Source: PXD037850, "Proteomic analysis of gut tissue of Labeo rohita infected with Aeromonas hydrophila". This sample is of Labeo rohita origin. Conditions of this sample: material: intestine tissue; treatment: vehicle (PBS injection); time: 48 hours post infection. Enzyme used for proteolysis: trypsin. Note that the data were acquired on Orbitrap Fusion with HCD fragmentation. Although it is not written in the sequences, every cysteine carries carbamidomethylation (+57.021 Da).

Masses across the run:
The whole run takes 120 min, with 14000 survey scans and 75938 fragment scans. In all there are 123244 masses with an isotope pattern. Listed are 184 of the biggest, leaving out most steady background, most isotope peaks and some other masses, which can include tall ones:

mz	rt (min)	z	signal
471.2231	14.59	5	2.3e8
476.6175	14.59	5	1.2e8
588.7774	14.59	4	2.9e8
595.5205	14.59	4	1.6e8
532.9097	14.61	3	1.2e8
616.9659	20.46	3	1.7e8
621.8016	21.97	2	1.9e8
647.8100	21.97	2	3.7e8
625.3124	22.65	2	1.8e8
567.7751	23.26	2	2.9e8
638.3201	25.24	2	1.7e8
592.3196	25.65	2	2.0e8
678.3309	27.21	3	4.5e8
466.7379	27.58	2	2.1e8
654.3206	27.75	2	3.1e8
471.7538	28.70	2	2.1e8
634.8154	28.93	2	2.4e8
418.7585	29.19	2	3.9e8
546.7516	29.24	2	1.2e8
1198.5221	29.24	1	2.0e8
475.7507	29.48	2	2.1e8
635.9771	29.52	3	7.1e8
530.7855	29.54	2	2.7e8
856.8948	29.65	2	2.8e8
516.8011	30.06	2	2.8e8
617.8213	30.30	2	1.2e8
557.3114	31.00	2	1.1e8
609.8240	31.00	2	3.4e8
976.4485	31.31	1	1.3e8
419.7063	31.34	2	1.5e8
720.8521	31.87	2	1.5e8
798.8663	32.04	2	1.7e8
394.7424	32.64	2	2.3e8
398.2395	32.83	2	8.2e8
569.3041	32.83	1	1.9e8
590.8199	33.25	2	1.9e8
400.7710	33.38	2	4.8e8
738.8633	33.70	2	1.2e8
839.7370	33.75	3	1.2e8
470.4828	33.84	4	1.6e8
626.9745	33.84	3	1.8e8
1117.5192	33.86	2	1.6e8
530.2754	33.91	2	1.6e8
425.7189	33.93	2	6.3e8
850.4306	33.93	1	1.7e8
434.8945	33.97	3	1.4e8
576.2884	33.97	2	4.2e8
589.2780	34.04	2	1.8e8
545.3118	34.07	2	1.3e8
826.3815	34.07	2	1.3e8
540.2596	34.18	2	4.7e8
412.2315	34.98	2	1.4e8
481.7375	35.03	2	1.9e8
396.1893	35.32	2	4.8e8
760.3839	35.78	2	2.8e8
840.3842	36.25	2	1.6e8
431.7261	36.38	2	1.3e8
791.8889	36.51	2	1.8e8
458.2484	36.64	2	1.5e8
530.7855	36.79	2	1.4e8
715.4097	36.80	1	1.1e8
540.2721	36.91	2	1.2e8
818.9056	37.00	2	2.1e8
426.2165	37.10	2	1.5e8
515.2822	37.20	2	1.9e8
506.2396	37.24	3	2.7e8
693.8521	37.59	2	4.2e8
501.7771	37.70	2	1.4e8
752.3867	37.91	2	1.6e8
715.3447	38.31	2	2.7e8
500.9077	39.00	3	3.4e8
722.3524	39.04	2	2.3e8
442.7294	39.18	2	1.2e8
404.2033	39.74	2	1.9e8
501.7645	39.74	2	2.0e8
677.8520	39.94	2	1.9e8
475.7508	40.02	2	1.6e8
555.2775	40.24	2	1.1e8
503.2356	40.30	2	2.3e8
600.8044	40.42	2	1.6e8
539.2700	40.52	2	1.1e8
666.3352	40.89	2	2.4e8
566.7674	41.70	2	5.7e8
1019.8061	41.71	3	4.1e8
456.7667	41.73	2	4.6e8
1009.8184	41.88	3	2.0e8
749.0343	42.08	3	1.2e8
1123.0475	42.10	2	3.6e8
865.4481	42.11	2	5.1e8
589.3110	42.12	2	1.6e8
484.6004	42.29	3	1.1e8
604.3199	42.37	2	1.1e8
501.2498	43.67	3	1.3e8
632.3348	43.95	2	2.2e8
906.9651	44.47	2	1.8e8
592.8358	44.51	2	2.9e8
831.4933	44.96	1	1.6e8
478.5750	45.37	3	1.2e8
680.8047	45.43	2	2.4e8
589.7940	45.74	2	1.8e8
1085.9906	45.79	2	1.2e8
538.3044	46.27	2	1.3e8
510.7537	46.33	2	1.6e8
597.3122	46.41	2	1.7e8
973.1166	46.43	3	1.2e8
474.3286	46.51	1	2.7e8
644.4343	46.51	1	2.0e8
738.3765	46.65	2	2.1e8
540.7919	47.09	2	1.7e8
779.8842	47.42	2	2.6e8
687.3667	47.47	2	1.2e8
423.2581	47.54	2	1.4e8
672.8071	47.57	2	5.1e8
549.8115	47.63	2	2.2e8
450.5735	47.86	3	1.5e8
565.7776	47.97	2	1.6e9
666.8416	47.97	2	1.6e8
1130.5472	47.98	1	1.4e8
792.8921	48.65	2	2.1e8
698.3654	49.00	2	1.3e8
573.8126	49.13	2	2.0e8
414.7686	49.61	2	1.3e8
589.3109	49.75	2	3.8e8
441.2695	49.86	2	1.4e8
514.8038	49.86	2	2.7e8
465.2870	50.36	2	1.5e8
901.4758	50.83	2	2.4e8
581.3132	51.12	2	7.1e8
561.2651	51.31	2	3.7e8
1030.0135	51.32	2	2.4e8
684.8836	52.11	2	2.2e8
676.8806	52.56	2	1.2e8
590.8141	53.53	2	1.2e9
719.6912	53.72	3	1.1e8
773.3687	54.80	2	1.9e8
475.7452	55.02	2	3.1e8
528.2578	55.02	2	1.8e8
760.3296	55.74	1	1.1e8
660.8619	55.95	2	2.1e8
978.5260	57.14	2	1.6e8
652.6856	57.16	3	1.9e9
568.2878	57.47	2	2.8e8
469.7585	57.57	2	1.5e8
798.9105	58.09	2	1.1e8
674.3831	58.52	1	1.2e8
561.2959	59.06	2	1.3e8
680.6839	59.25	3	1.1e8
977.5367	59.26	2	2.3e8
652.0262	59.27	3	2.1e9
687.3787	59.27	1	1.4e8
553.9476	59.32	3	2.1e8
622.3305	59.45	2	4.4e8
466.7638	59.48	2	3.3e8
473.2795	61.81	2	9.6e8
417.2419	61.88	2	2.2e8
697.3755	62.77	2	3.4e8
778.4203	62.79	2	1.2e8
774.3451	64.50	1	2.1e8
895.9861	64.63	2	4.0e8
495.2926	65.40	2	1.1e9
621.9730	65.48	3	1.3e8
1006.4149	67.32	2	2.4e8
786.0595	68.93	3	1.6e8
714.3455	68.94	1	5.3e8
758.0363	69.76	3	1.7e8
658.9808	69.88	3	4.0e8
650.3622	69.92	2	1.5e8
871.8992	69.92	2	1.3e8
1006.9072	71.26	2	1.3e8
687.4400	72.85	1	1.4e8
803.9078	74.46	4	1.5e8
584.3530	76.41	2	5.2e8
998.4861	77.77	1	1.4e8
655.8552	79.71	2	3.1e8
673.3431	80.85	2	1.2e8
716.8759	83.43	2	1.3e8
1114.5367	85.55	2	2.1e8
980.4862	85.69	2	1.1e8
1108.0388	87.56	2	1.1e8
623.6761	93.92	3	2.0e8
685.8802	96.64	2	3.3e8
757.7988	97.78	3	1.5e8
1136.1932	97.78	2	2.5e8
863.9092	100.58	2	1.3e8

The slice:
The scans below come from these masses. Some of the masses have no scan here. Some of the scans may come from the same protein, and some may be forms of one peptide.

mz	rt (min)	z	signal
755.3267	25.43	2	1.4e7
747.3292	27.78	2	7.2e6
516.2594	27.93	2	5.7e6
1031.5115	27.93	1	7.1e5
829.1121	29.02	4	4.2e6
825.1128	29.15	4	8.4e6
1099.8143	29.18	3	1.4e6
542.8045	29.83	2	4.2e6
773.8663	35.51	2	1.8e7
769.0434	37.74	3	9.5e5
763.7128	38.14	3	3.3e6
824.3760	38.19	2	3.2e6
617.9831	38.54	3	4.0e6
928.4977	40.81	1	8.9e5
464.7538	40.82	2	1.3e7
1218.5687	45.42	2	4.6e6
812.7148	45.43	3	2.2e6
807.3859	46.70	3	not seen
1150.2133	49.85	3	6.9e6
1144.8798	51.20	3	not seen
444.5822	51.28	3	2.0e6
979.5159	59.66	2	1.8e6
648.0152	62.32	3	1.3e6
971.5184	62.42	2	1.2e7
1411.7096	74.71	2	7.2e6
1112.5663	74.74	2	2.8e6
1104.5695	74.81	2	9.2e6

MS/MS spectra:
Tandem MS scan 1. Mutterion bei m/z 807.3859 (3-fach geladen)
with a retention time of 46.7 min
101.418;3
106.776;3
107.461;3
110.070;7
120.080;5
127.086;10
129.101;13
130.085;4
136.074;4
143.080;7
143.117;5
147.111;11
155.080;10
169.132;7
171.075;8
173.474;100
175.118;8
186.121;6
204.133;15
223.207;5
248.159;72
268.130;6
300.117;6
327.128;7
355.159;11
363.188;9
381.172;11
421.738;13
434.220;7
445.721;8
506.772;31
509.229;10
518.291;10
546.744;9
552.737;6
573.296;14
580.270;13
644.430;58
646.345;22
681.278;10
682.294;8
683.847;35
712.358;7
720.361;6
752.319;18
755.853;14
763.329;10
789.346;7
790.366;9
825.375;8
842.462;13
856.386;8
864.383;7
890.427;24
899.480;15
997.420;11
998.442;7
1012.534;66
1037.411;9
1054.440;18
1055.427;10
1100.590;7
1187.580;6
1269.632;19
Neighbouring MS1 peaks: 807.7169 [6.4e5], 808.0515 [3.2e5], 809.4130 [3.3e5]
Labelled peaks:
m/z 147.11: y1
m/z 204.13: y2
m/z 518.29: y6
m/z 646.35: y8
m/z 842.46: y10
m/z 421.74: y10^2
m/z 899.48: y11
m/z 1012.53: y12
m/z 506.77: y12^2
m/z 1269.63: y15
m/z 683.85: y16^2
m/z 712.36: y17^2
m/z 327.13: b4
m/z 681.28: b8
m/z 752.32: b9
m/z 997.42: b12
m/z 1054.44: b13
m/z 129.10: y1-H2O
m/z 130.09: y1-NH3
m/z 186.12: y2-H2O
m/z 268.13: internal-GPP(ox)
m/z 355.16: internal-PEGA
m/z 381.17: internal-PGPE
m/z 509.23: internal-PGPEGA
Top candidate: GDPGPEGAAGSTGPP(ox)GSP(ox)GPVGASGGIGK, weak

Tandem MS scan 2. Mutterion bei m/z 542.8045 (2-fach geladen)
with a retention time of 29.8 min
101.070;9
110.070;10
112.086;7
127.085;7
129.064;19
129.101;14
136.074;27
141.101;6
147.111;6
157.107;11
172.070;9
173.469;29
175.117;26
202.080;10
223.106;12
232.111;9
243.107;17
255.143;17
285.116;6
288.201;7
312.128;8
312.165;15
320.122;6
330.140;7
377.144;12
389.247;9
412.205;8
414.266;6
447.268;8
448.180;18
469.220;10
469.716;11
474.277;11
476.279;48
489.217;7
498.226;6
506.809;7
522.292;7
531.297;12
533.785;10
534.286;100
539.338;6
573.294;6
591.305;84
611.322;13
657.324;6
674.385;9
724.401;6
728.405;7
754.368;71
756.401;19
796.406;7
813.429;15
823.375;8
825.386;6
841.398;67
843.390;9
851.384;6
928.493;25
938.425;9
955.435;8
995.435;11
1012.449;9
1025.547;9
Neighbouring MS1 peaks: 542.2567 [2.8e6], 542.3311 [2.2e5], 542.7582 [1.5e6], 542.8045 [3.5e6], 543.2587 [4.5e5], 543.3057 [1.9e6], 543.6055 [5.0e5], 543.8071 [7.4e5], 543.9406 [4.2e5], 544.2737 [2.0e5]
Labelled peaks:
m/z 175.12: y1
m/z 611.32: y6
m/z 724.40: y7
m/z 928.49: y9
m/z 474.28: b4
m/z 531.30: b5
m/z 756.40: b7
m/z 813.43: b8
m/z 157.11: y1-H2O
m/z 255.14: y2-NH3
m/z 312.17: y3-NH3
m/z 796.41: b8-NH3
m/z 533.79: precursor-H2O^2
m/z 534.29: precursor-NH3^2
m/z 101.07: imm. Q
m/z 112.09: imm. R-NH3
Top candidate: RGFIGPQGPR, very strong
Likely also present: AGNSYDSTLR [z=2] - b2 129.06, b3 243.11, y2 288.20, b4 330.14, y3 389.25, y4 476.28, y5 591.31, y6 754.37, y7 841.40, y8 955.44

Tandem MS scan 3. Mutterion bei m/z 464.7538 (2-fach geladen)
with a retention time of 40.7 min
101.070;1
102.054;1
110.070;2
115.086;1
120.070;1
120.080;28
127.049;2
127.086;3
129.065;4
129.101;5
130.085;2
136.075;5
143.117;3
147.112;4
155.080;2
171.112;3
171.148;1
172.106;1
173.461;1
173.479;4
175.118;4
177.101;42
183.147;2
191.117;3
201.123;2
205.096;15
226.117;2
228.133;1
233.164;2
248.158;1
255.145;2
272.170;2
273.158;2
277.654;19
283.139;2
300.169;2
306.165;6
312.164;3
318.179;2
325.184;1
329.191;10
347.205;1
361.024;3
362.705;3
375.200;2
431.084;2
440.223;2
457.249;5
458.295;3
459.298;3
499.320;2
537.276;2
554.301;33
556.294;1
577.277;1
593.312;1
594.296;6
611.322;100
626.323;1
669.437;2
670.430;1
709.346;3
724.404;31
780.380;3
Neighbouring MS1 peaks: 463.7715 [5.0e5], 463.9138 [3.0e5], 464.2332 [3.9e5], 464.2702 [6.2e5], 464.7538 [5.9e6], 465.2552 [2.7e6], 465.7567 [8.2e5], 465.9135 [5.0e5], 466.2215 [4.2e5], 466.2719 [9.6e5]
Compared with scan 2, this peptide measures about 156.10 Da lighter. Shared peaks include that scan's y1, y6 and y7. Moved by the same mass: that scan's b4 to 318.18 (b3 here), b5 to 375.20 (b4 here).
Labelled peaks:
m/z 175.12: y1
m/z 272.17: y2
m/z 329.19: y3
m/z 457.25: y4
m/z 554.30: y5
m/z 277.65: y5^2
m/z 611.32: y6
m/z 306.17: y6^2
m/z 724.40: y7
m/z 362.71: y7^2
m/z 205.10: b2
m/z 318.18: b3
m/z 375.20: b4
m/z 255.15: y2-NH3
m/z 312.16: y3-NH3
m/z 440.22: y4-NH3
m/z 537.28: y5-NH3
m/z 594.30: y6-NH3
m/z 300.17: b3-H2O
m/z 177.10: a2
m/z 347.21: a4
m/z 127.09: internal-GP-CO
m/z 143.12: internal-IG-CO
m/z 155.08: internal-GP
m/z 171.11: internal-IG
m/z 226.12: internal-PQ
m/z 283.14: internal-GPQ
m/z 101.07: imm. Q
m/z 120.08: imm. F
Top candidate: GFIGPQGPR, very strong

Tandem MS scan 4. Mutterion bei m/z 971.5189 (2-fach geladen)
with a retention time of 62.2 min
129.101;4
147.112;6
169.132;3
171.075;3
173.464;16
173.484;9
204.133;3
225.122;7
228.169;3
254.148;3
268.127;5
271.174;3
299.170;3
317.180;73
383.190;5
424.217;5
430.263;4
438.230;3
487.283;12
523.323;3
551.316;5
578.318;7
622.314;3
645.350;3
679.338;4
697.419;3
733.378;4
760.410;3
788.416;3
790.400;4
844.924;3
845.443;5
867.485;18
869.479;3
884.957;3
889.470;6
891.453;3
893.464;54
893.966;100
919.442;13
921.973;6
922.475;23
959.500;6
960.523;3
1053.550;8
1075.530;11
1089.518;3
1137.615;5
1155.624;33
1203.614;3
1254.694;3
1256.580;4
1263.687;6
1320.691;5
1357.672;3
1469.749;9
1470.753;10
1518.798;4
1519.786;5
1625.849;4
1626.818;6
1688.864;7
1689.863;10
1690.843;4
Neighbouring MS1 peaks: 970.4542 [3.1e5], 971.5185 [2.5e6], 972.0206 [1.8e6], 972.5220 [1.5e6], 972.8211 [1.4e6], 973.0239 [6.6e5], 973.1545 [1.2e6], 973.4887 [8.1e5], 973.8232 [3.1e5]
Labelled peaks:
m/z 147.11: y1
m/z 204.13: y2
m/z 317.18: y3
m/z 430.26: y4
m/z 487.28: y5
m/z 697.42: y7
m/z 867.49: y9
m/z 1053.55: y11
m/z 1263.69: y13
m/z 1518.80: y16
m/z 788.42: y17^2
m/z 1688.86: y18
m/z 893.46: y19^2
m/z 921.97: y20^2
m/z 254.15: b3
m/z 424.22: b5
m/z 622.31: b7
m/z 679.34: b8
m/z 889.47: b10
m/z 1075.53: b12
m/z 1625.85: b18
m/z 299.17: y3-H2O
m/z 884.96: y19-NH3^2
m/z 129.10: a2
m/z 171.08: internal-P(ox)G
m/z 268.13: internal-GPP(ox)
m/z 438.23: internal-P(ox)GPIG
m/z 551.32: internal-P(ox)GPIGL
m/z 893.97: y19^2 isotope
m/z 1689.86: y18 isotope
Top candidate: VGPP(ox)GPTGPIGEP(ox)GPIGLP(ox)GK, moderate

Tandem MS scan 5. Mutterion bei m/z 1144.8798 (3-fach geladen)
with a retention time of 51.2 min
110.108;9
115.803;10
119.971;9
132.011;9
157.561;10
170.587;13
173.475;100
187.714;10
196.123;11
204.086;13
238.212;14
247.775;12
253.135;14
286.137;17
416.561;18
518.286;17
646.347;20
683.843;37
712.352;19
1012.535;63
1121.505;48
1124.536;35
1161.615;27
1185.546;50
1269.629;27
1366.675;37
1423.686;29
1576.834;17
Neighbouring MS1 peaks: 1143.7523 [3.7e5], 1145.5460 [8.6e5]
Labelled peaks:
m/z 518.29: y6
m/z 646.35: y8
m/z 1012.54: y12
m/z 1269.63: y15
m/z 1366.68: y16
m/z 683.84: y16^2
m/z 1423.69: y17
m/z 712.35: y17^2
m/z 1124.54: y27^2
m/z 286.14: b3
m/z 1185.55: b12
Top candidate: EGVIGTQGDRGDPGPEGAAGSTGPP(ox)GSP(ox)GPVGASGGIGK, very weak

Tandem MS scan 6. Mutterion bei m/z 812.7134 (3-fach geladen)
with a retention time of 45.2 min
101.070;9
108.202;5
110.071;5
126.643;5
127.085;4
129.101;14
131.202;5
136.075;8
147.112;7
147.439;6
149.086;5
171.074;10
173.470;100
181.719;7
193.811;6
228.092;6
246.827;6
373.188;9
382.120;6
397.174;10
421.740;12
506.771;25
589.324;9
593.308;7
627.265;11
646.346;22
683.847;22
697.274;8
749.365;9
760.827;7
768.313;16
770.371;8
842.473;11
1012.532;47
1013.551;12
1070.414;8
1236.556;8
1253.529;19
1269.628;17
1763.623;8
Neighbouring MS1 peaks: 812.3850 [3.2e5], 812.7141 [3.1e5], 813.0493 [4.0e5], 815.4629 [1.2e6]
Labelled peaks:
m/z 147.11: y1
m/z 589.32: y7
m/z 646.35: y8
m/z 842.47: y10
m/z 421.74: y10^2
m/z 1012.53: y12
m/z 506.77: y12^2
m/z 1269.63: y15
m/z 683.85: y16^2
m/z 697.27: b8
m/z 768.31: b9
m/z 1070.41: b13
m/z 129.10: y1-H2O
Top candidate: GDP(ox)GPEGAAGSTGPP(ox)GSP(ox)GPVGASGGIGK, very weak

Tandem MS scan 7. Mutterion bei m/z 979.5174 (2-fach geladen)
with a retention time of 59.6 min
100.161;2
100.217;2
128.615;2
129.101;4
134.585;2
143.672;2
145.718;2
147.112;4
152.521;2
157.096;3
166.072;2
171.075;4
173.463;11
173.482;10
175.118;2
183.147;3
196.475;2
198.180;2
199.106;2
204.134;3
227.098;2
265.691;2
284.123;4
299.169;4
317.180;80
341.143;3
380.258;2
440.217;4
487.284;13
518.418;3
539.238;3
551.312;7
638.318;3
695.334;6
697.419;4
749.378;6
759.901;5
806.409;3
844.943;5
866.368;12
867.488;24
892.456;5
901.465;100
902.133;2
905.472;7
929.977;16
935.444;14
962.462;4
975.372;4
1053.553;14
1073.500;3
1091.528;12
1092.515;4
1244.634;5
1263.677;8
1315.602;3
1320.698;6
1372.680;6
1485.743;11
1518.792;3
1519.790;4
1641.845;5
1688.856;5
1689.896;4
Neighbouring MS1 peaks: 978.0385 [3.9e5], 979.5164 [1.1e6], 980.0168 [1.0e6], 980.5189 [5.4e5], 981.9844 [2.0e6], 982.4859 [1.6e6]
Labelled peaks:
m/z 147.11: y1
m/z 204.13: y2
m/z 317.18: y3
m/z 487.28: y5
m/z 697.42: y7
m/z 867.49: y9
m/z 1053.55: y11
m/z 1263.68: y13
m/z 1320.70: y14
m/z 1518.79: y16
m/z 759.90: y16^2
m/z 1688.86: y18
m/z 844.94: y18^2
m/z 901.47: y19^2
m/z 929.98: y20^2
m/z 157.10: b2
m/z 440.22: b5
m/z 638.32: b7
m/z 695.33: b8
m/z 905.47: b10
m/z 1091.53: b12
m/z 1641.85: b18
m/z 299.17: y3-H2O
m/z 892.46: y19-H2O^2
m/z 1073.50: b12-H2O
m/z 129.10: a2
m/z 171.08: internal-GP(ox)
m/z 199.11: internal-PT
m/z 284.12: internal-GP(ox)P(ox)
m/z 341.14: internal-GP(ox)P(ox)G
m/z 539.24: internal-P(ox)P(ox)GPTG
m/z 551.31: internal-P(ox)GPIGL
m/z 1519.79: y16 isotope
Top candidate: VGP(ox)P(ox)GPTGPIGEP(ox)GPIGLP(ox)GK, moderate

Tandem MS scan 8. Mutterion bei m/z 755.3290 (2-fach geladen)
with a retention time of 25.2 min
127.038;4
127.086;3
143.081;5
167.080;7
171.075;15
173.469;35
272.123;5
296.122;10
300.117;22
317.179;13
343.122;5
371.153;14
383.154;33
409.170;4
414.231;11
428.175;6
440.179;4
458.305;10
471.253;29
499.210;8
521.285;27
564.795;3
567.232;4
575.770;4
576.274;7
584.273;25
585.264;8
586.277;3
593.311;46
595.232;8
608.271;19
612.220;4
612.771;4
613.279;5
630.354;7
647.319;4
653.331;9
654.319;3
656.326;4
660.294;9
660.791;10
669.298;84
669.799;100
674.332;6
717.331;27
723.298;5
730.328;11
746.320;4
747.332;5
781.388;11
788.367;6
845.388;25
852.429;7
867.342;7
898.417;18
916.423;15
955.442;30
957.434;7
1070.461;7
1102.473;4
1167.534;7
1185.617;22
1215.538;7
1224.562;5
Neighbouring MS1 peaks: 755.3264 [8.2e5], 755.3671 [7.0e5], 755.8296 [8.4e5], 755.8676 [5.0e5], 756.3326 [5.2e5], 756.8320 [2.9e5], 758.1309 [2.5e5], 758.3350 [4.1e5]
Labelled peaks:
m/z 317.18: y3
m/z 414.23: y4
m/z 471.25: y5
m/z 586.28: y6
m/z 730.33: y8
m/z 898.42: y10
m/z 955.44: y11
m/z 1070.46: y12
m/z 1167.53: y13
m/z 612.77: y14^2
m/z 669.30: y15^2
m/z 343.12: b4
m/z 440.18: b5
m/z 612.22: b7
m/z 660.29: y15-H2O^2
m/z 660.79: y15-NH3^2
m/z 746.32: precursor-H2O^2
m/z 383.15: internal-DP(ox)GP
m/z 428.18: internal-PAGSD
m/z 669.80: y15^2 isotope
Top candidate: GDP(ox)GPDGPAGSDGPP(ox)GK, moderate

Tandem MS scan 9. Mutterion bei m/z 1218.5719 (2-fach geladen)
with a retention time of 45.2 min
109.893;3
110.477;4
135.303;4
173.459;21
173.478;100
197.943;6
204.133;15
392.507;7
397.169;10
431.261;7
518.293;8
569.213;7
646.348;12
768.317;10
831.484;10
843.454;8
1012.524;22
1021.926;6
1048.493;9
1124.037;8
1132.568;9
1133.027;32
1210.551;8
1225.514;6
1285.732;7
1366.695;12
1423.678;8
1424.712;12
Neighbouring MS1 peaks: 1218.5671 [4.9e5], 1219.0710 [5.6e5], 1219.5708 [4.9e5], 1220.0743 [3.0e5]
Labelled peaks:
m/z 204.13: y2
m/z 431.26: y5
m/z 518.29: y6
m/z 646.35: y8
m/z 1012.52: y12
m/z 1366.70: y16
m/z 569.21: b6
m/z 768.32: b9
m/z 1124.04: y27-NH3^2
m/z 397.17: internal-P(ox)GPE
Top candidate: GDP(ox)GPEGAAGSTGPP(ox)GSP(ox)GPVGASGGIGK, very weak

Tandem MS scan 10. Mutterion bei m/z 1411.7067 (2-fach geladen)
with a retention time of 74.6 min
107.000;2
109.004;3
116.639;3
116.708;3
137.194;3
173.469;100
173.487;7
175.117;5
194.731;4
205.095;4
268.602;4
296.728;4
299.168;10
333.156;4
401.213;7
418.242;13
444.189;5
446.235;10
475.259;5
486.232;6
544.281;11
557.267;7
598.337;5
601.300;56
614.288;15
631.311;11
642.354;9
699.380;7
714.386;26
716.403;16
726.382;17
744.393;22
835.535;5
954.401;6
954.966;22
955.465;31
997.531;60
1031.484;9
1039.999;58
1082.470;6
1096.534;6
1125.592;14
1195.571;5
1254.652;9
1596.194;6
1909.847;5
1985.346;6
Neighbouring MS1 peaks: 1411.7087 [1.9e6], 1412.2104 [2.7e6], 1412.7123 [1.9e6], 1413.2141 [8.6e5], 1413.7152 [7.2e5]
Labelled peaks:
m/z 175.12: y1
m/z 544.28: y5
m/z 601.30: y6
m/z 714.39: y7
m/z 997.53: y10
m/z 1125.59: y12
m/z 954.97: y20^2
m/z 1040.00: y22^2
m/z 1096.53: y23^2
m/z 205.10: b2
m/z 333.16: b4
m/z 446.24: b5
m/z 631.31: b7
m/z 744.39: b8
m/z 1031.48: y22-NH3^2
m/z 557.27: b6-NH3
m/z 614.29: b7-NH3
m/z 726.38: b8-H2O
m/z 418.24: a5
m/z 716.40: a8
m/z 299.17: internal-GLQ
m/z 955.47: y20^2 isotope
Top candidate: GFAGLQGLP(ox)GPP(ox)GTTGEQGAP(ox)GIIGPSGQR, very weak

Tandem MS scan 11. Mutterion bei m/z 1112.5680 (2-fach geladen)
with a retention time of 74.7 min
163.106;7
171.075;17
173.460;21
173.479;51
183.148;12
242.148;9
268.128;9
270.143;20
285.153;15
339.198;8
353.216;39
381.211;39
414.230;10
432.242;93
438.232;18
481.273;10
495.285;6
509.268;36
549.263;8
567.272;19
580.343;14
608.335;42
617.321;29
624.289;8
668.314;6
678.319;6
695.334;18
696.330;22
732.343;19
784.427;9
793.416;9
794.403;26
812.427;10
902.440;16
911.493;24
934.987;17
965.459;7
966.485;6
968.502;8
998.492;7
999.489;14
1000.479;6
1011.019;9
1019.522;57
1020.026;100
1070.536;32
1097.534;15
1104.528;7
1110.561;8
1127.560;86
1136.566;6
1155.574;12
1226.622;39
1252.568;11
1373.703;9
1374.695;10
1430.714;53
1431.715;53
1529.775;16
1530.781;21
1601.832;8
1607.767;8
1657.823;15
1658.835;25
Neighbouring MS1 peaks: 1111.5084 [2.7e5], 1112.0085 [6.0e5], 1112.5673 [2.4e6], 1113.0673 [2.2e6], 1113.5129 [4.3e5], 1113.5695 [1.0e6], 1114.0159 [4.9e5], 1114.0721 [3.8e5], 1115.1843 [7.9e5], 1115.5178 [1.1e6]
Labelled peaks:
m/z 1070.54: y11
m/z 1127.56: y12
m/z 1226.62: y13
m/z 1373.70: y14
m/z 1430.71: y15
m/z 1529.78: y16
m/z 1657.82: y18
m/z 1019.52: y22^2
m/z 567.27: b6
m/z 624.29: b7
m/z 695.33: b8
m/z 794.40: b9
m/z 998.49: b11
m/z 1097.53: b12
m/z 812.43: y8-NH3
m/z 1110.56: y12-NH3
m/z 1011.02: y22-NH3^2
m/z 549.26: b6-H2O
m/z 1136.57: b13-H2O
m/z 242.15: internal-IGA
m/z 268.13: internal-P(ox)GP
m/z 270.14: internal-VGP(ox)
m/z 285.15: internal-GAVG
m/z 339.20: internal-PIGA
m/z 381.21: internal-P(ox)GPI
m/z 438.23: internal-P(ox)GPIG
m/z 495.29: internal-PIGAVG
m/z 509.27: internal-P(ox)GPIGA
m/z 1020.03: y22^2 isotope
m/z 1374.70: y14 isotope
m/z 1431.72: y15 isotope
m/z 1530.78: y16 isotope
m/z 1658.84: y18 isotope
Top candidate: GEP(ox)GPIGAVGFVGP(ox)AGIDGQP(ox)GVK, very weak

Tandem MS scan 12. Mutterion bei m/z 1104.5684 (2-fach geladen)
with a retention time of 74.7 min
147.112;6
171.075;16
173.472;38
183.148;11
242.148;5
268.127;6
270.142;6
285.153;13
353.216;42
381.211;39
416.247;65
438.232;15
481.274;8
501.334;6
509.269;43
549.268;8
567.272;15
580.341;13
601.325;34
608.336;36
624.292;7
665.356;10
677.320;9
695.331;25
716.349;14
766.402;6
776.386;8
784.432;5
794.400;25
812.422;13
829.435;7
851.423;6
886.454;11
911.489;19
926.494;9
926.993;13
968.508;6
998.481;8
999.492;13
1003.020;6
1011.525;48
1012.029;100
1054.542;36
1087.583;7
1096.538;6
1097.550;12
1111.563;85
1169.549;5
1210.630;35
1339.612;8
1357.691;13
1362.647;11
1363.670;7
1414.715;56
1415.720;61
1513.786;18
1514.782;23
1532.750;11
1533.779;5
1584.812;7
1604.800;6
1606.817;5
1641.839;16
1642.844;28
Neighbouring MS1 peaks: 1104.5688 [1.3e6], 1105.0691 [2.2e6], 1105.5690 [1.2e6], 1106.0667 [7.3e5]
Labelled peaks:
m/z 147.11: y1
m/z 416.25: y4
m/z 601.33: y6
m/z 716.35: y7
m/z 829.44: y8
m/z 886.45: y9
m/z 1054.54: y11
m/z 1111.56: y12
m/z 1210.63: y13
m/z 1357.69: y14
m/z 1414.72: y15
m/z 1513.79: y16
m/z 1584.81: y17
m/z 1641.84: y18
m/z 926.49: y20^2
m/z 1011.53: y22^2
m/z 567.27: b6
m/z 624.29: b7
m/z 695.33: b8
m/z 794.40: b9
m/z 851.42: b10
m/z 998.48: b11
m/z 1097.55: b12
m/z 1003.02: y22-NH3^2
m/z 549.27: b6-H2O
m/z 677.32: b8-H2O
m/z 776.39: b9-H2O
m/z 766.40: a9
m/z 171.08: internal-P(ox)G
m/z 242.15: internal-IGA
m/z 268.13: internal-P(ox)GP
m/z 270.14: internal-P(ox)GV
m/z 285.15: internal-GAVG
m/z 381.21: internal-P(ox)GPI
m/z 438.23: internal-P(ox)GPIG
m/z 509.27: internal-P(ox)GPIGA
m/z 926.99: y20^2 isotope
m/z 1012.03: y22^2 isotope
m/z 1415.72: y15 isotope
m/z 1514.78: y16 isotope
m/z 1642.84: y18 isotope
Top candidate: GEP(ox)GPIGAVGFVGPAGIDGQP(ox)GVK, moderate

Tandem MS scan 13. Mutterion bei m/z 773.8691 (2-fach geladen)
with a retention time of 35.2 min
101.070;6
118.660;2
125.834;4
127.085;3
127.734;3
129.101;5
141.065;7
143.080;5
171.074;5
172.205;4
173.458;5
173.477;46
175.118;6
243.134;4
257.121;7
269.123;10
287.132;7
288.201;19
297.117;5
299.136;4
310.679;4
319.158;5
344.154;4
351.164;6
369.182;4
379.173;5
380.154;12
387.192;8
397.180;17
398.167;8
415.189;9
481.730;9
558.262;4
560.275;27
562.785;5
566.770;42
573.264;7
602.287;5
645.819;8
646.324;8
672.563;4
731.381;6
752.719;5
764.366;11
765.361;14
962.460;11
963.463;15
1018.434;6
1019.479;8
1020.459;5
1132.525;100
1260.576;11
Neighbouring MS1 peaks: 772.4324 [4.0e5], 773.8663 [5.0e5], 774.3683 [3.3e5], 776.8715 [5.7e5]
Labelled peaks:
m/z 175.12: y1
m/z 560.28: y6
m/z 764.37: y8
m/z 962.46: y10
m/z 481.73: y10^2
m/z 1019.48: y11
m/z 1132.53: y12
m/z 566.77: y12^2
m/z 602.29: y13^2
m/z 1260.58: y14
m/z 287.13: b3
m/z 344.15: b4
m/z 415.19: b5
m/z 558.26: y12-NH3^2
m/z 141.07: b2-H2O
m/z 269.12: b3-H2O
m/z 397.18: b5-H2O
m/z 398.17: b5-NH3
m/z 387.19: a5
m/z 143.08: internal-P(ox)G-CO
m/z 171.07: internal-P(ox)G
m/z 257.12: internal-QGA
m/z 573.26: internal-P(ox)GPTGF
m/z 101.07: imm. Q
Top candidate: GTQGAP(ox)GPTGFP(ox)GSAGR, moderate

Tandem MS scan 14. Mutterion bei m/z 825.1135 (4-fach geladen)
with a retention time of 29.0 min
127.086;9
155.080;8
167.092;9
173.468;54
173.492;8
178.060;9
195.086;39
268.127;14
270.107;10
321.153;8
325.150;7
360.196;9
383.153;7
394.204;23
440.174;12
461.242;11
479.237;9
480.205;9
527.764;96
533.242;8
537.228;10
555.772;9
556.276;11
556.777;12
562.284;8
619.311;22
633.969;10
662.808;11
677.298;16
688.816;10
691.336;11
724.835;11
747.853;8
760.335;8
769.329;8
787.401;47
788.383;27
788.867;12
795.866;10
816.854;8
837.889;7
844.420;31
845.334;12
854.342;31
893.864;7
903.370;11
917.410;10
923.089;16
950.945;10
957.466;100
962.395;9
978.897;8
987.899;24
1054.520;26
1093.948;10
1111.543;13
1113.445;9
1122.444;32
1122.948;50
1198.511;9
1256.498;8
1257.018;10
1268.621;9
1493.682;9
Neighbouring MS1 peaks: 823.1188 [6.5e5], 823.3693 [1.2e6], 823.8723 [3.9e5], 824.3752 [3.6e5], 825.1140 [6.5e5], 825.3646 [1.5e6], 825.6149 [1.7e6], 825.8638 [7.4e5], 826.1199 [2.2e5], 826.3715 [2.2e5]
Labelled peaks:
m/z 360.20: y3
m/z 461.24: y4
m/z 562.28: y5
m/z 619.31: y6
m/z 787.40: y8
m/z 394.20: y8^2
m/z 844.42: y9
m/z 957.47: y10
m/z 479.24: y10^2
m/z 1054.52: y11
m/z 527.76: y11^2
m/z 1111.54: y12
m/z 556.28: y12^2
m/z 1493.68: y16
m/z 795.87: y17^2
m/z 195.09: b2
m/z 533.24: b6
m/z 677.30: b8
m/z 962.40: b11
m/z 854.34: b19^2
m/z 987.90: b22^2
m/z 1093.95: b24^2
m/z 1122.44: b25^2
m/z 537.23: b12-NH3^2
m/z 845.33: b19-H2O^2
m/z 893.86: b20-H2O^2
m/z 978.90: b22-H2O^2
m/z 1113.45: b25-H2O^2
m/z 167.09: a2
m/z 127.09: internal-GP-CO
m/z 155.08: internal-GP
m/z 268.13: internal-P(ox)GP
m/z 270.11: internal-DGP
m/z 325.15: internal-GPP(ox)G
m/z 383.15: internal-DGPP(ox)
m/z 440.17: internal-P(ox)GPDG
m/z 480.21: internal-PP(ox)GPD
m/z 556.78: y12^2 isotope
m/z 1122.95: b25^2 isotope
Top candidate: GHP(ox)GPAGSP(ox)GDKGDSGEDGPP(ox)GPDGPP(ox)GPAGTTGQR, very weak

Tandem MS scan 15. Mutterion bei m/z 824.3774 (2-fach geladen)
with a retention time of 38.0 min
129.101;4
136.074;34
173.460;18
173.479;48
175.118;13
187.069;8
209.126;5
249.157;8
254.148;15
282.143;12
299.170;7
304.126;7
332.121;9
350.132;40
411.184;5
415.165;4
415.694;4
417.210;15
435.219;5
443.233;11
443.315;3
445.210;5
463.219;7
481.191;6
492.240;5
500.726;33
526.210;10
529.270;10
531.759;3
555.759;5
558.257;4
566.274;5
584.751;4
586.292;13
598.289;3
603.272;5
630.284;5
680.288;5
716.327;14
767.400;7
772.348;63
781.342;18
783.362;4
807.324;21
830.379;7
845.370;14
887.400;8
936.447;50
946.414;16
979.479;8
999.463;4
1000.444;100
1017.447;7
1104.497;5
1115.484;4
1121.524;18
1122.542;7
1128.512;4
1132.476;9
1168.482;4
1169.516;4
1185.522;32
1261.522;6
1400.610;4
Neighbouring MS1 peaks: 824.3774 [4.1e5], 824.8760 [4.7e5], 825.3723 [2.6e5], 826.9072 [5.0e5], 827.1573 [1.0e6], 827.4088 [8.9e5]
Labelled peaks:
m/z 175.12: y1
m/z 529.27: y5
m/z 586.29: y6
m/z 830.38: y8
m/z 415.69: y8^2
m/z 887.40: y9
m/z 1000.44: y10
m/z 500.73: y10^2
m/z 1128.51: y11
m/z 1185.52: y12
m/z 187.07: b2
m/z 350.13: b3
m/z 463.22: b4
m/z 936.45: y10-CH4SO
m/z 1121.52: y12-CH4SO
m/z 584.75: y12-NH3^2
m/z 332.12: b3-H2O
m/z 445.21: b4-H2O
m/z 630.28: b6-H2O
m/z 435.22: a4
m/z 299.17: internal-IGQ
m/z 415.17: internal-P(ox)GPM(ox)
m/z 136.07: imm. Y
Top candidate: EGYIGQP(ox)GPM(ox)GPP(ox)GSR, weak or EGYIGQP(ox)GP(ox)MGPP(ox)GSR, very weak

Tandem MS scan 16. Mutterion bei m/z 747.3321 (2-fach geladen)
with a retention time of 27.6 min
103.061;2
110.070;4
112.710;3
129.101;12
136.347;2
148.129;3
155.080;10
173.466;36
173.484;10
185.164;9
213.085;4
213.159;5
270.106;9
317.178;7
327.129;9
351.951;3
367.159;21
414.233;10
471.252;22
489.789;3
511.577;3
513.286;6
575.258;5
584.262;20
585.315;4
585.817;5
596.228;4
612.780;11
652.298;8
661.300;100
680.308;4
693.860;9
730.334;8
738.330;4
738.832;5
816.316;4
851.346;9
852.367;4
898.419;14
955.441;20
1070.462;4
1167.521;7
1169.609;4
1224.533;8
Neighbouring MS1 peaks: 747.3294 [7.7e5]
Labelled peaks:
m/z 317.18: y3
m/z 414.23: y4
m/z 471.25: y5
m/z 730.33: y8
m/z 898.42: y10
m/z 955.44: y11
m/z 1070.46: y12
m/z 1167.52: y13
m/z 584.26: y13^2
m/z 1224.53: y14
m/z 612.78: y14^2
m/z 661.30: y15^2
m/z 270.11: b3
m/z 327.13: b4
m/z 596.23: b7
m/z 129.10: y1-H2O
m/z 575.26: y13-H2O^2
m/z 652.30: y15-H2O^2
m/z 155.08: internal-PG
m/z 213.09: internal-DP
m/z 367.16: internal-DPGP
Top candidate: GDPGPDGPAGSDGPP(ox)GK, moderate

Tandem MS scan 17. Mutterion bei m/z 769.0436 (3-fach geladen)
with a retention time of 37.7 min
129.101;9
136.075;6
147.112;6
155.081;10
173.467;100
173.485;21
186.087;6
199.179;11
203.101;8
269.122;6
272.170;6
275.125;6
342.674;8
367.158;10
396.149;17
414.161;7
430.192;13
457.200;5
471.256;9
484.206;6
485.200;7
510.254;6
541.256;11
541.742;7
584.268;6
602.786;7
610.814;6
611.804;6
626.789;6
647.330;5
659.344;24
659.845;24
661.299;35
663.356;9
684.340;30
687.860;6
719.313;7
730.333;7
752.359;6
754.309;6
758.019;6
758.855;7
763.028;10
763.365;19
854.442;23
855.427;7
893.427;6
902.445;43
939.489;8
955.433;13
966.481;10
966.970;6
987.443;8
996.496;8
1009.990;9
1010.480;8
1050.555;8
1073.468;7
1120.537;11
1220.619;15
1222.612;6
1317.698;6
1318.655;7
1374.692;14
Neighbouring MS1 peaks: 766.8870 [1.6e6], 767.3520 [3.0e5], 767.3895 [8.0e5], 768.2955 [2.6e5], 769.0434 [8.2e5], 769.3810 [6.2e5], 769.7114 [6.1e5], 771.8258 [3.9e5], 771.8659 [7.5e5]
Labelled peaks:
m/z 272.17: y2
m/z 684.34: y7
m/z 342.67: y7^2
m/z 854.44: y9
m/z 1050.56: y11
m/z 1220.62: y13
m/z 610.81: y13^2
m/z 902.45: y19^2
m/z 966.48: y21^2
m/z 1009.99: y22^2
m/z 186.09: b2
m/z 893.43: y19-H2O^2
m/z 269.12: b3-H2O
m/z 414.16: b5-NH3
m/z 484.21: b6-H2O
m/z 485.20: b6-NH3
m/z 763.03: precursor-H2O^3
m/z 763.37: precursor-NH3^3
Top candidate: QGTSGAP(ox)GDKGP(ox)P(ox)GPVGLP(ox)GANGPR, very weak

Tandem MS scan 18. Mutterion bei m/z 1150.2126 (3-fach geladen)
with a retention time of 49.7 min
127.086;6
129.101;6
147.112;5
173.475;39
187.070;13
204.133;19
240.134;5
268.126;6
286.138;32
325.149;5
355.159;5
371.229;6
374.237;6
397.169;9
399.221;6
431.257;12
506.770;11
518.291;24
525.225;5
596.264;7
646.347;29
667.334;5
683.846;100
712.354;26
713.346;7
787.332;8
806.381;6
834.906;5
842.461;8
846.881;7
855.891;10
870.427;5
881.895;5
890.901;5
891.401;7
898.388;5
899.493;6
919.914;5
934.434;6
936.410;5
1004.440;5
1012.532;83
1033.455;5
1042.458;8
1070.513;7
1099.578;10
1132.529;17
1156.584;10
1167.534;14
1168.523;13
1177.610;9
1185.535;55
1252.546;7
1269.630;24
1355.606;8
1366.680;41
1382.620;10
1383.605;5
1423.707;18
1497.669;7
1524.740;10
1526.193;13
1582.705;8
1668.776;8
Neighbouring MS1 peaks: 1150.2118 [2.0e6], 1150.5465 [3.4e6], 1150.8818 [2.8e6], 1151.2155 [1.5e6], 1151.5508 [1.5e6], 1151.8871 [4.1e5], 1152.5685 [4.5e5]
Labelled peaks:
m/z 147.11: y1
m/z 204.13: y2
m/z 374.24: y4
m/z 431.26: y5
m/z 518.29: y6
m/z 646.35: y8
m/z 842.46: y10
m/z 899.49: y11
m/z 1012.53: y12
m/z 506.77: y12^2
m/z 1156.58: y14
m/z 1269.63: y15
m/z 1366.68: y16
m/z 683.85: y16^2
m/z 1423.71: y17
m/z 712.35: y17^2
m/z 1524.74: y18
m/z 834.91: y20^2
m/z 870.43: y21^2
m/z 1132.53: y27^2
m/z 1382.62: y32^2
m/z 187.07: b2
m/z 286.14: b3
m/z 399.22: b4
m/z 1070.51: b11
m/z 1185.54: b12
m/z 1355.61: b14
m/z 890.90: b19^2
m/z 129.10: y1-H2O
m/z 268.13: b3-H2O
m/z 667.33: b7-H2O
m/z 1167.53: b12-H2O
m/z 1168.52: b12-NH3
m/z 881.90: b19-H2O^2
m/z 1004.44: b22-H2O^2
m/z 1033.46: b23-NH3^2
m/z 325.15: internal-GPP(ox)G
m/z 355.16: internal-PEGA
m/z 397.17: internal-P(ox)GPE
m/z 525.23: internal-P(ox)GPEGA
m/z 891.40: b19^2 isotope
Top candidate: EGVIGTQGDRGDP(ox)GPEGAAGSTGPP(ox)GSP(ox)GPVGASGGIGK, moderate

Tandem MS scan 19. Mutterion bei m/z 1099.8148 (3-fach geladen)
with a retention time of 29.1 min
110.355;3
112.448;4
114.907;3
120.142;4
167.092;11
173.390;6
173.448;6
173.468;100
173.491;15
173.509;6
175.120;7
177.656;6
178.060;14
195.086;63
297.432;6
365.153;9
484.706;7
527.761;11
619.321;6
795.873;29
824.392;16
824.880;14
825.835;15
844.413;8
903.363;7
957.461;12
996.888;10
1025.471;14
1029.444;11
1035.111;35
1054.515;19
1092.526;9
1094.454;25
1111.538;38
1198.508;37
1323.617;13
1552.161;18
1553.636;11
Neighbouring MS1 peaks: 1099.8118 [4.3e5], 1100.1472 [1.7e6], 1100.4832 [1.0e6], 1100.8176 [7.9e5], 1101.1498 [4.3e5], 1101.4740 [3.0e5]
Labelled peaks:
m/z 175.12: y1
m/z 619.32: y6
m/z 844.41: y9
m/z 957.46: y10
m/z 1054.52: y11
m/z 527.76: y11^2
m/z 1111.54: y12
m/z 1323.62: y14
m/z 795.87: y17^2
m/z 824.39: y18^2
m/z 1552.16: y34^2
m/z 1035.11: y34^3
m/z 195.09: b2
m/z 365.15: b4
m/z 825.84: b18^2
m/z 1553.64: b35-NH3^2
m/z 167.09: a2
Top candidate: GHP(ox)GPAGSP(ox)GDKGDSGEDGP(ox)PGPDGPP(ox)GPAGTTGQR, very weak or GHP(ox)GP(ox)AGSPGDKGDSGEDGPP(ox)GPDGPP(ox)GPAGTTGQR, very weak

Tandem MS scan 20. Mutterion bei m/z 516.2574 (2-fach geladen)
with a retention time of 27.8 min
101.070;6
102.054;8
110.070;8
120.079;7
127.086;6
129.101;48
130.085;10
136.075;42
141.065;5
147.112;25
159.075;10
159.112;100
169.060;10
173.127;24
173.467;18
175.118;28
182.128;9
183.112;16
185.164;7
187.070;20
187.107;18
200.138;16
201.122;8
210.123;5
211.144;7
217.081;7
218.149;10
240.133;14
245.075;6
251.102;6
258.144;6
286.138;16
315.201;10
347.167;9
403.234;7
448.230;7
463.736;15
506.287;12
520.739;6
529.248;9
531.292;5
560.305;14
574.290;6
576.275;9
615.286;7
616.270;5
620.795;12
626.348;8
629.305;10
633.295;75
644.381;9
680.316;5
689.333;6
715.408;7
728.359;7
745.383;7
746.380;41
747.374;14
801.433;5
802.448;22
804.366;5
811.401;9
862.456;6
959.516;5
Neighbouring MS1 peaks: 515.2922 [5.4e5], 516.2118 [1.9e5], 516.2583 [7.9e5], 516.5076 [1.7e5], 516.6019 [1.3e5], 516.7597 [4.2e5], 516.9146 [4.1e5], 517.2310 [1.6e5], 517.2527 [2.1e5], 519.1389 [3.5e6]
Labelled peaks:
m/z 175.12: y1
m/z 347.17: y3
m/z 576.28: y5
m/z 633.30: y6
m/z 746.38: y7
m/z 187.07: b2
m/z 286.14: b3
m/z 615.29: y6-H2O
m/z 616.27: y6-NH3
m/z 728.36: y7-H2O
m/z 169.06: b2-H2O
m/z 102.05: a1
m/z 159.08: a2
m/z 258.14: a3
m/z 101.07: imm. Q
Top candidate: EGVIGTQGDR, very strong

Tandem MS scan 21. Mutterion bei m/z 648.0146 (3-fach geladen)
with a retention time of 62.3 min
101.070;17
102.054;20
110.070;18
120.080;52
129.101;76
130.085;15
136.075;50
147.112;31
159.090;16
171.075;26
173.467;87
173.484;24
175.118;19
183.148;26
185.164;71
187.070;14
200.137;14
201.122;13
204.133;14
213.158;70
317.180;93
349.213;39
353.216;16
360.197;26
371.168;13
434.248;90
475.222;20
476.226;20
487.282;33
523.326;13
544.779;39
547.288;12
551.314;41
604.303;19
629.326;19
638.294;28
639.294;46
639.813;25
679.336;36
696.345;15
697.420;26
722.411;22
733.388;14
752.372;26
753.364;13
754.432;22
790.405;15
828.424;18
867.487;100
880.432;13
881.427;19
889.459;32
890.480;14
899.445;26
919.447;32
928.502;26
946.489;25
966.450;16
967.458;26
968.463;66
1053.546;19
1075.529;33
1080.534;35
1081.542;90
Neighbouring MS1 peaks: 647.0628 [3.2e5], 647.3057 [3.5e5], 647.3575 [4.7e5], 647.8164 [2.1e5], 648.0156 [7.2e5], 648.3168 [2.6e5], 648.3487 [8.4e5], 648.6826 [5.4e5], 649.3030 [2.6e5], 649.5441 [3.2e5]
Labelled peaks:
m/z 147.11: y1
m/z 204.13: y2
m/z 317.18: y3
m/z 487.28: y5
m/z 697.42: y7
m/z 349.21: y7^2
m/z 867.49: y9
m/z 434.25: y9^2
m/z 1053.55: y11
m/z 679.34: b8
m/z 946.49: b11
m/z 1075.53: b12
m/z 130.09: y1-NH3
m/z 604.30: b7-H2O
m/z 129.10: a2
m/z 551.31: internal-P(ox)GPIGL
m/z 102.05: imm. E
Top candidate: VGPP(ox)GPTGPIGEP(ox)GPIGLP(ox)GK, moderate

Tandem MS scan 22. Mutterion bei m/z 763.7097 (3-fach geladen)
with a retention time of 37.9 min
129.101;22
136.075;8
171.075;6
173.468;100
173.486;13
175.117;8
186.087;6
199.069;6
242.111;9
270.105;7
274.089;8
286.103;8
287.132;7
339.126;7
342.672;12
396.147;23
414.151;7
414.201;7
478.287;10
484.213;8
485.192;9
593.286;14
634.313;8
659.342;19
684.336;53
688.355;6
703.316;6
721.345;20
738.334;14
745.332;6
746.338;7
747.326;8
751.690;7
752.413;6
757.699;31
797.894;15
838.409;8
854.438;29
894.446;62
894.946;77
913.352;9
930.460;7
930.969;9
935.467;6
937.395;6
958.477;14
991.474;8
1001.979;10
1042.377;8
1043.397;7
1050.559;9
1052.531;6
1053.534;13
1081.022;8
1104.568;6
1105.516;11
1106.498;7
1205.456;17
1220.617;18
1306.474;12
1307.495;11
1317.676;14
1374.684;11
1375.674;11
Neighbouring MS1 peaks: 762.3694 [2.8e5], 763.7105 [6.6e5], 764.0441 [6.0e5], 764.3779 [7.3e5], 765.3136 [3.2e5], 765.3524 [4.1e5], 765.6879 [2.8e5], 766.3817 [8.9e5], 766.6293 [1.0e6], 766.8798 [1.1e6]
Labelled peaks:
m/z 175.12: y1
m/z 684.34: y7
m/z 342.67: y7^2
m/z 854.44: y9
m/z 1050.56: y11
m/z 1220.62: y13
m/z 1317.68: y14
m/z 659.34: y14^2
m/z 894.45: y19^2
m/z 958.48: y21^2
m/z 1081.02: y24^2
m/z 186.09: b2
m/z 287.13: b3
m/z 270.11: b3-NH3
m/z 484.21: b6-H2O
m/z 485.19: b6-NH3
m/z 738.33: b17-NH3^2
m/z 757.70: precursor-H2O^3
m/z 242.11: internal-GAP(ox)
m/z 286.10: internal-P(ox)GD
m/z 894.95: y19^2 isotope
Top candidate: QGTSGAP(ox)GDKGPP(ox)GPVGLP(ox)GANGPR, very weak

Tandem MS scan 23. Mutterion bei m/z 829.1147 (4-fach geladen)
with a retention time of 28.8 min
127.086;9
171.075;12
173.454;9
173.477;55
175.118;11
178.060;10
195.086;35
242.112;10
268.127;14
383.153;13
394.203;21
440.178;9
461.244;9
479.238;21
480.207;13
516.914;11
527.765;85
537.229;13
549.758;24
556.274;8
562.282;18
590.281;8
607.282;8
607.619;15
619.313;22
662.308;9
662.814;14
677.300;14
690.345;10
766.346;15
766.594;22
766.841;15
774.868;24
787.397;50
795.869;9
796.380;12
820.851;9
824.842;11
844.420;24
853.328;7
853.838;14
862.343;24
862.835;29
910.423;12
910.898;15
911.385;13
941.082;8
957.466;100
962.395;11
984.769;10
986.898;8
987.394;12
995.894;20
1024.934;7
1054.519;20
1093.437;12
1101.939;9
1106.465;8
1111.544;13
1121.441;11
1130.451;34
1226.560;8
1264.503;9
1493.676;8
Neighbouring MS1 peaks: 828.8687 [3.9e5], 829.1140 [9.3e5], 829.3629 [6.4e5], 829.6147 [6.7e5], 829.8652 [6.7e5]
Labelled peaks: none made
Top candidate: no peptide assigned

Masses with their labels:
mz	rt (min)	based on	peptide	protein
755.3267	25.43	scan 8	GDP(ox)GPDGPAGSDGPP(ox)GK (uncertain)	Collagen alpha-2(V) chain (A0ABQ8MDP2), if the peptide is right
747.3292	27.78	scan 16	GDPGPDGPAGSDGPP(ox)GK (uncertain)	Collagen alpha-2(V) chain (A0ABQ8MDP2), if the peptide is right
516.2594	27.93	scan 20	EGVIGTQGDR	Collagen alpha-2(V) chain (A0ABQ8MDP2)
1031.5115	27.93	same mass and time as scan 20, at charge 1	EGVIGTQGDR	Collagen alpha-2(V) chain (A0ABQ8MDP2)
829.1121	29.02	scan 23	not assigned	-
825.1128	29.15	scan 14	GHP(ox)GPAGSP(ox)GDKGDSGEDGPP(ox)GPDGPP(ox)GPAGTTGQR (only a guess)	Collagen alpha-2(V) chain (A0ABQ8MDP2), if the peptide is right
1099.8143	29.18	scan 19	GHP(ox)GPAGSP(ox)GDKGDSGEDGP(ox)PGPDGPP(ox)GPAGTTGQR (only a guess)	Collagen alpha-2(V) chain (A0ABQ8MDP2), if the peptide is right
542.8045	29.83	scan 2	RGFIGPQGPR	Collagen alpha-2(V) chain (A0ABQ8MDP2)
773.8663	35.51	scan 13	GTQGAP(ox)GPTGFP(ox)GSAGR (uncertain)	Collagen alpha-2(V) chain (A0ABQ8MDP2), if the peptide is right
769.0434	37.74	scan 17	QGTSGAP(ox)GDKGP(ox)P(ox)GPVGLP(ox)GANGPR (only a guess)	Collagen alpha-2(V) chain (A0ABQ8MDP2), if the peptide is right
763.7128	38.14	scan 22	QGTSGAP(ox)GDKGPP(ox)GPVGLP(ox)GANGPR (only a guess)	Collagen alpha-2(V) chain (A0ABQ8MDP2), if the peptide is right
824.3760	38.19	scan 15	EGYIGQP(ox)GPM(ox)GPP(ox)GSR (uncertain)	Collagen alpha-2(V) chain (A0ABQ8MDP2), if the peptide is right
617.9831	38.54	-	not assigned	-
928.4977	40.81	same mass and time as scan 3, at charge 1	GFIGPQGPR	Collagen alpha-2(V) chain (A0ABQ8MDP2)
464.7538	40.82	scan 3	GFIGPQGPR	Collagen alpha-2(V) chain (A0ABQ8MDP2)
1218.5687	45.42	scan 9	GDP(ox)GPEGAAGSTGPP(ox)GSP(ox)GPVGASGGIGK (only a guess)	Collagen alpha-2(V) chain (A0ABQ8MDP2), if the peptide is right
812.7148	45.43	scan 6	GDP(ox)GPEGAAGSTGPP(ox)GSP(ox)GPVGASGGIGK (only a guess)	Collagen alpha-2(V) chain (A0ABQ8MDP2), if the peptide is right
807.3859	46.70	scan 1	GDPGPEGAAGSTGPP(ox)GSP(ox)GPVGASGGIGK (only a guess)	Collagen alpha-2(V) chain (A0ABQ8MDP2), if the peptide is right
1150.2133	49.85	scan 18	EGVIGTQGDRGDP(ox)GPEGAAGSTGPP(ox)GSP(ox)GPVGASGGIGK (uncertain)	Collagen alpha-2(V) chain (A0ABQ8MDP2), if the peptide is right
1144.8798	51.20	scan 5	EGVIGTQGDRGDPGPEGAAGSTGPP(ox)GSP(ox)GPVGASGGIGK (only a guess)	Collagen alpha-2(V) chain (A0ABQ8MDP2), if the peptide is right
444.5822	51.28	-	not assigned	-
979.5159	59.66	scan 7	VGP(ox)P(ox)GPTGPIGEP(ox)GPIGLP(ox)GK (uncertain)	Collagen alpha-2(V) chain (A0ABQ8MDP2), if the peptide is right
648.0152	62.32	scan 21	VGPP(ox)GPTGPIGEP(ox)GPIGLP(ox)GK (uncertain)	Collagen alpha-2(V) chain (A0ABQ8MDP2), if the peptide is right
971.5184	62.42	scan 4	VGPP(ox)GPTGPIGEP(ox)GPIGLP(ox)GK (uncertain)	Collagen alpha-2(V) chain (A0ABQ8MDP2), if the peptide is right
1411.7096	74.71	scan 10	GFAGLQGLP(ox)GPP(ox)GTTGEQGAP(ox)GIIGPSGQR (only a guess)	Collagen alpha-2(V) chain (A0ABQ8MDP2), if the peptide is right
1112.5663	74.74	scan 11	GEP(ox)GPIGAVGFVGP(ox)AGIDGQP(ox)GVK (only a guess)	Collagen alpha-2(V) chain (A0ABQ8MDP2), if the peptide is right
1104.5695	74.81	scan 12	GEP(ox)GPIGAVGFVGPAGIDGQP(ox)GVK (uncertain)	Collagen alpha-2(V) chain (A0ABQ8MDP2), if the peptide is right

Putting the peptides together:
- Scans 2, 3 and 20: 3 peptides of Collagen alpha-2(V) chain (H4Q32_008511, A0ABQ8MDP2). These scans cover residues 1030-1039 and 1087-1096 of its 1458 residues. Scans 1, 4, 5, 6, 7, 8, 9, 10, 11, 12, 13, 14, 15, 16, 17, 18, 19, 21 and 22 may belong here too.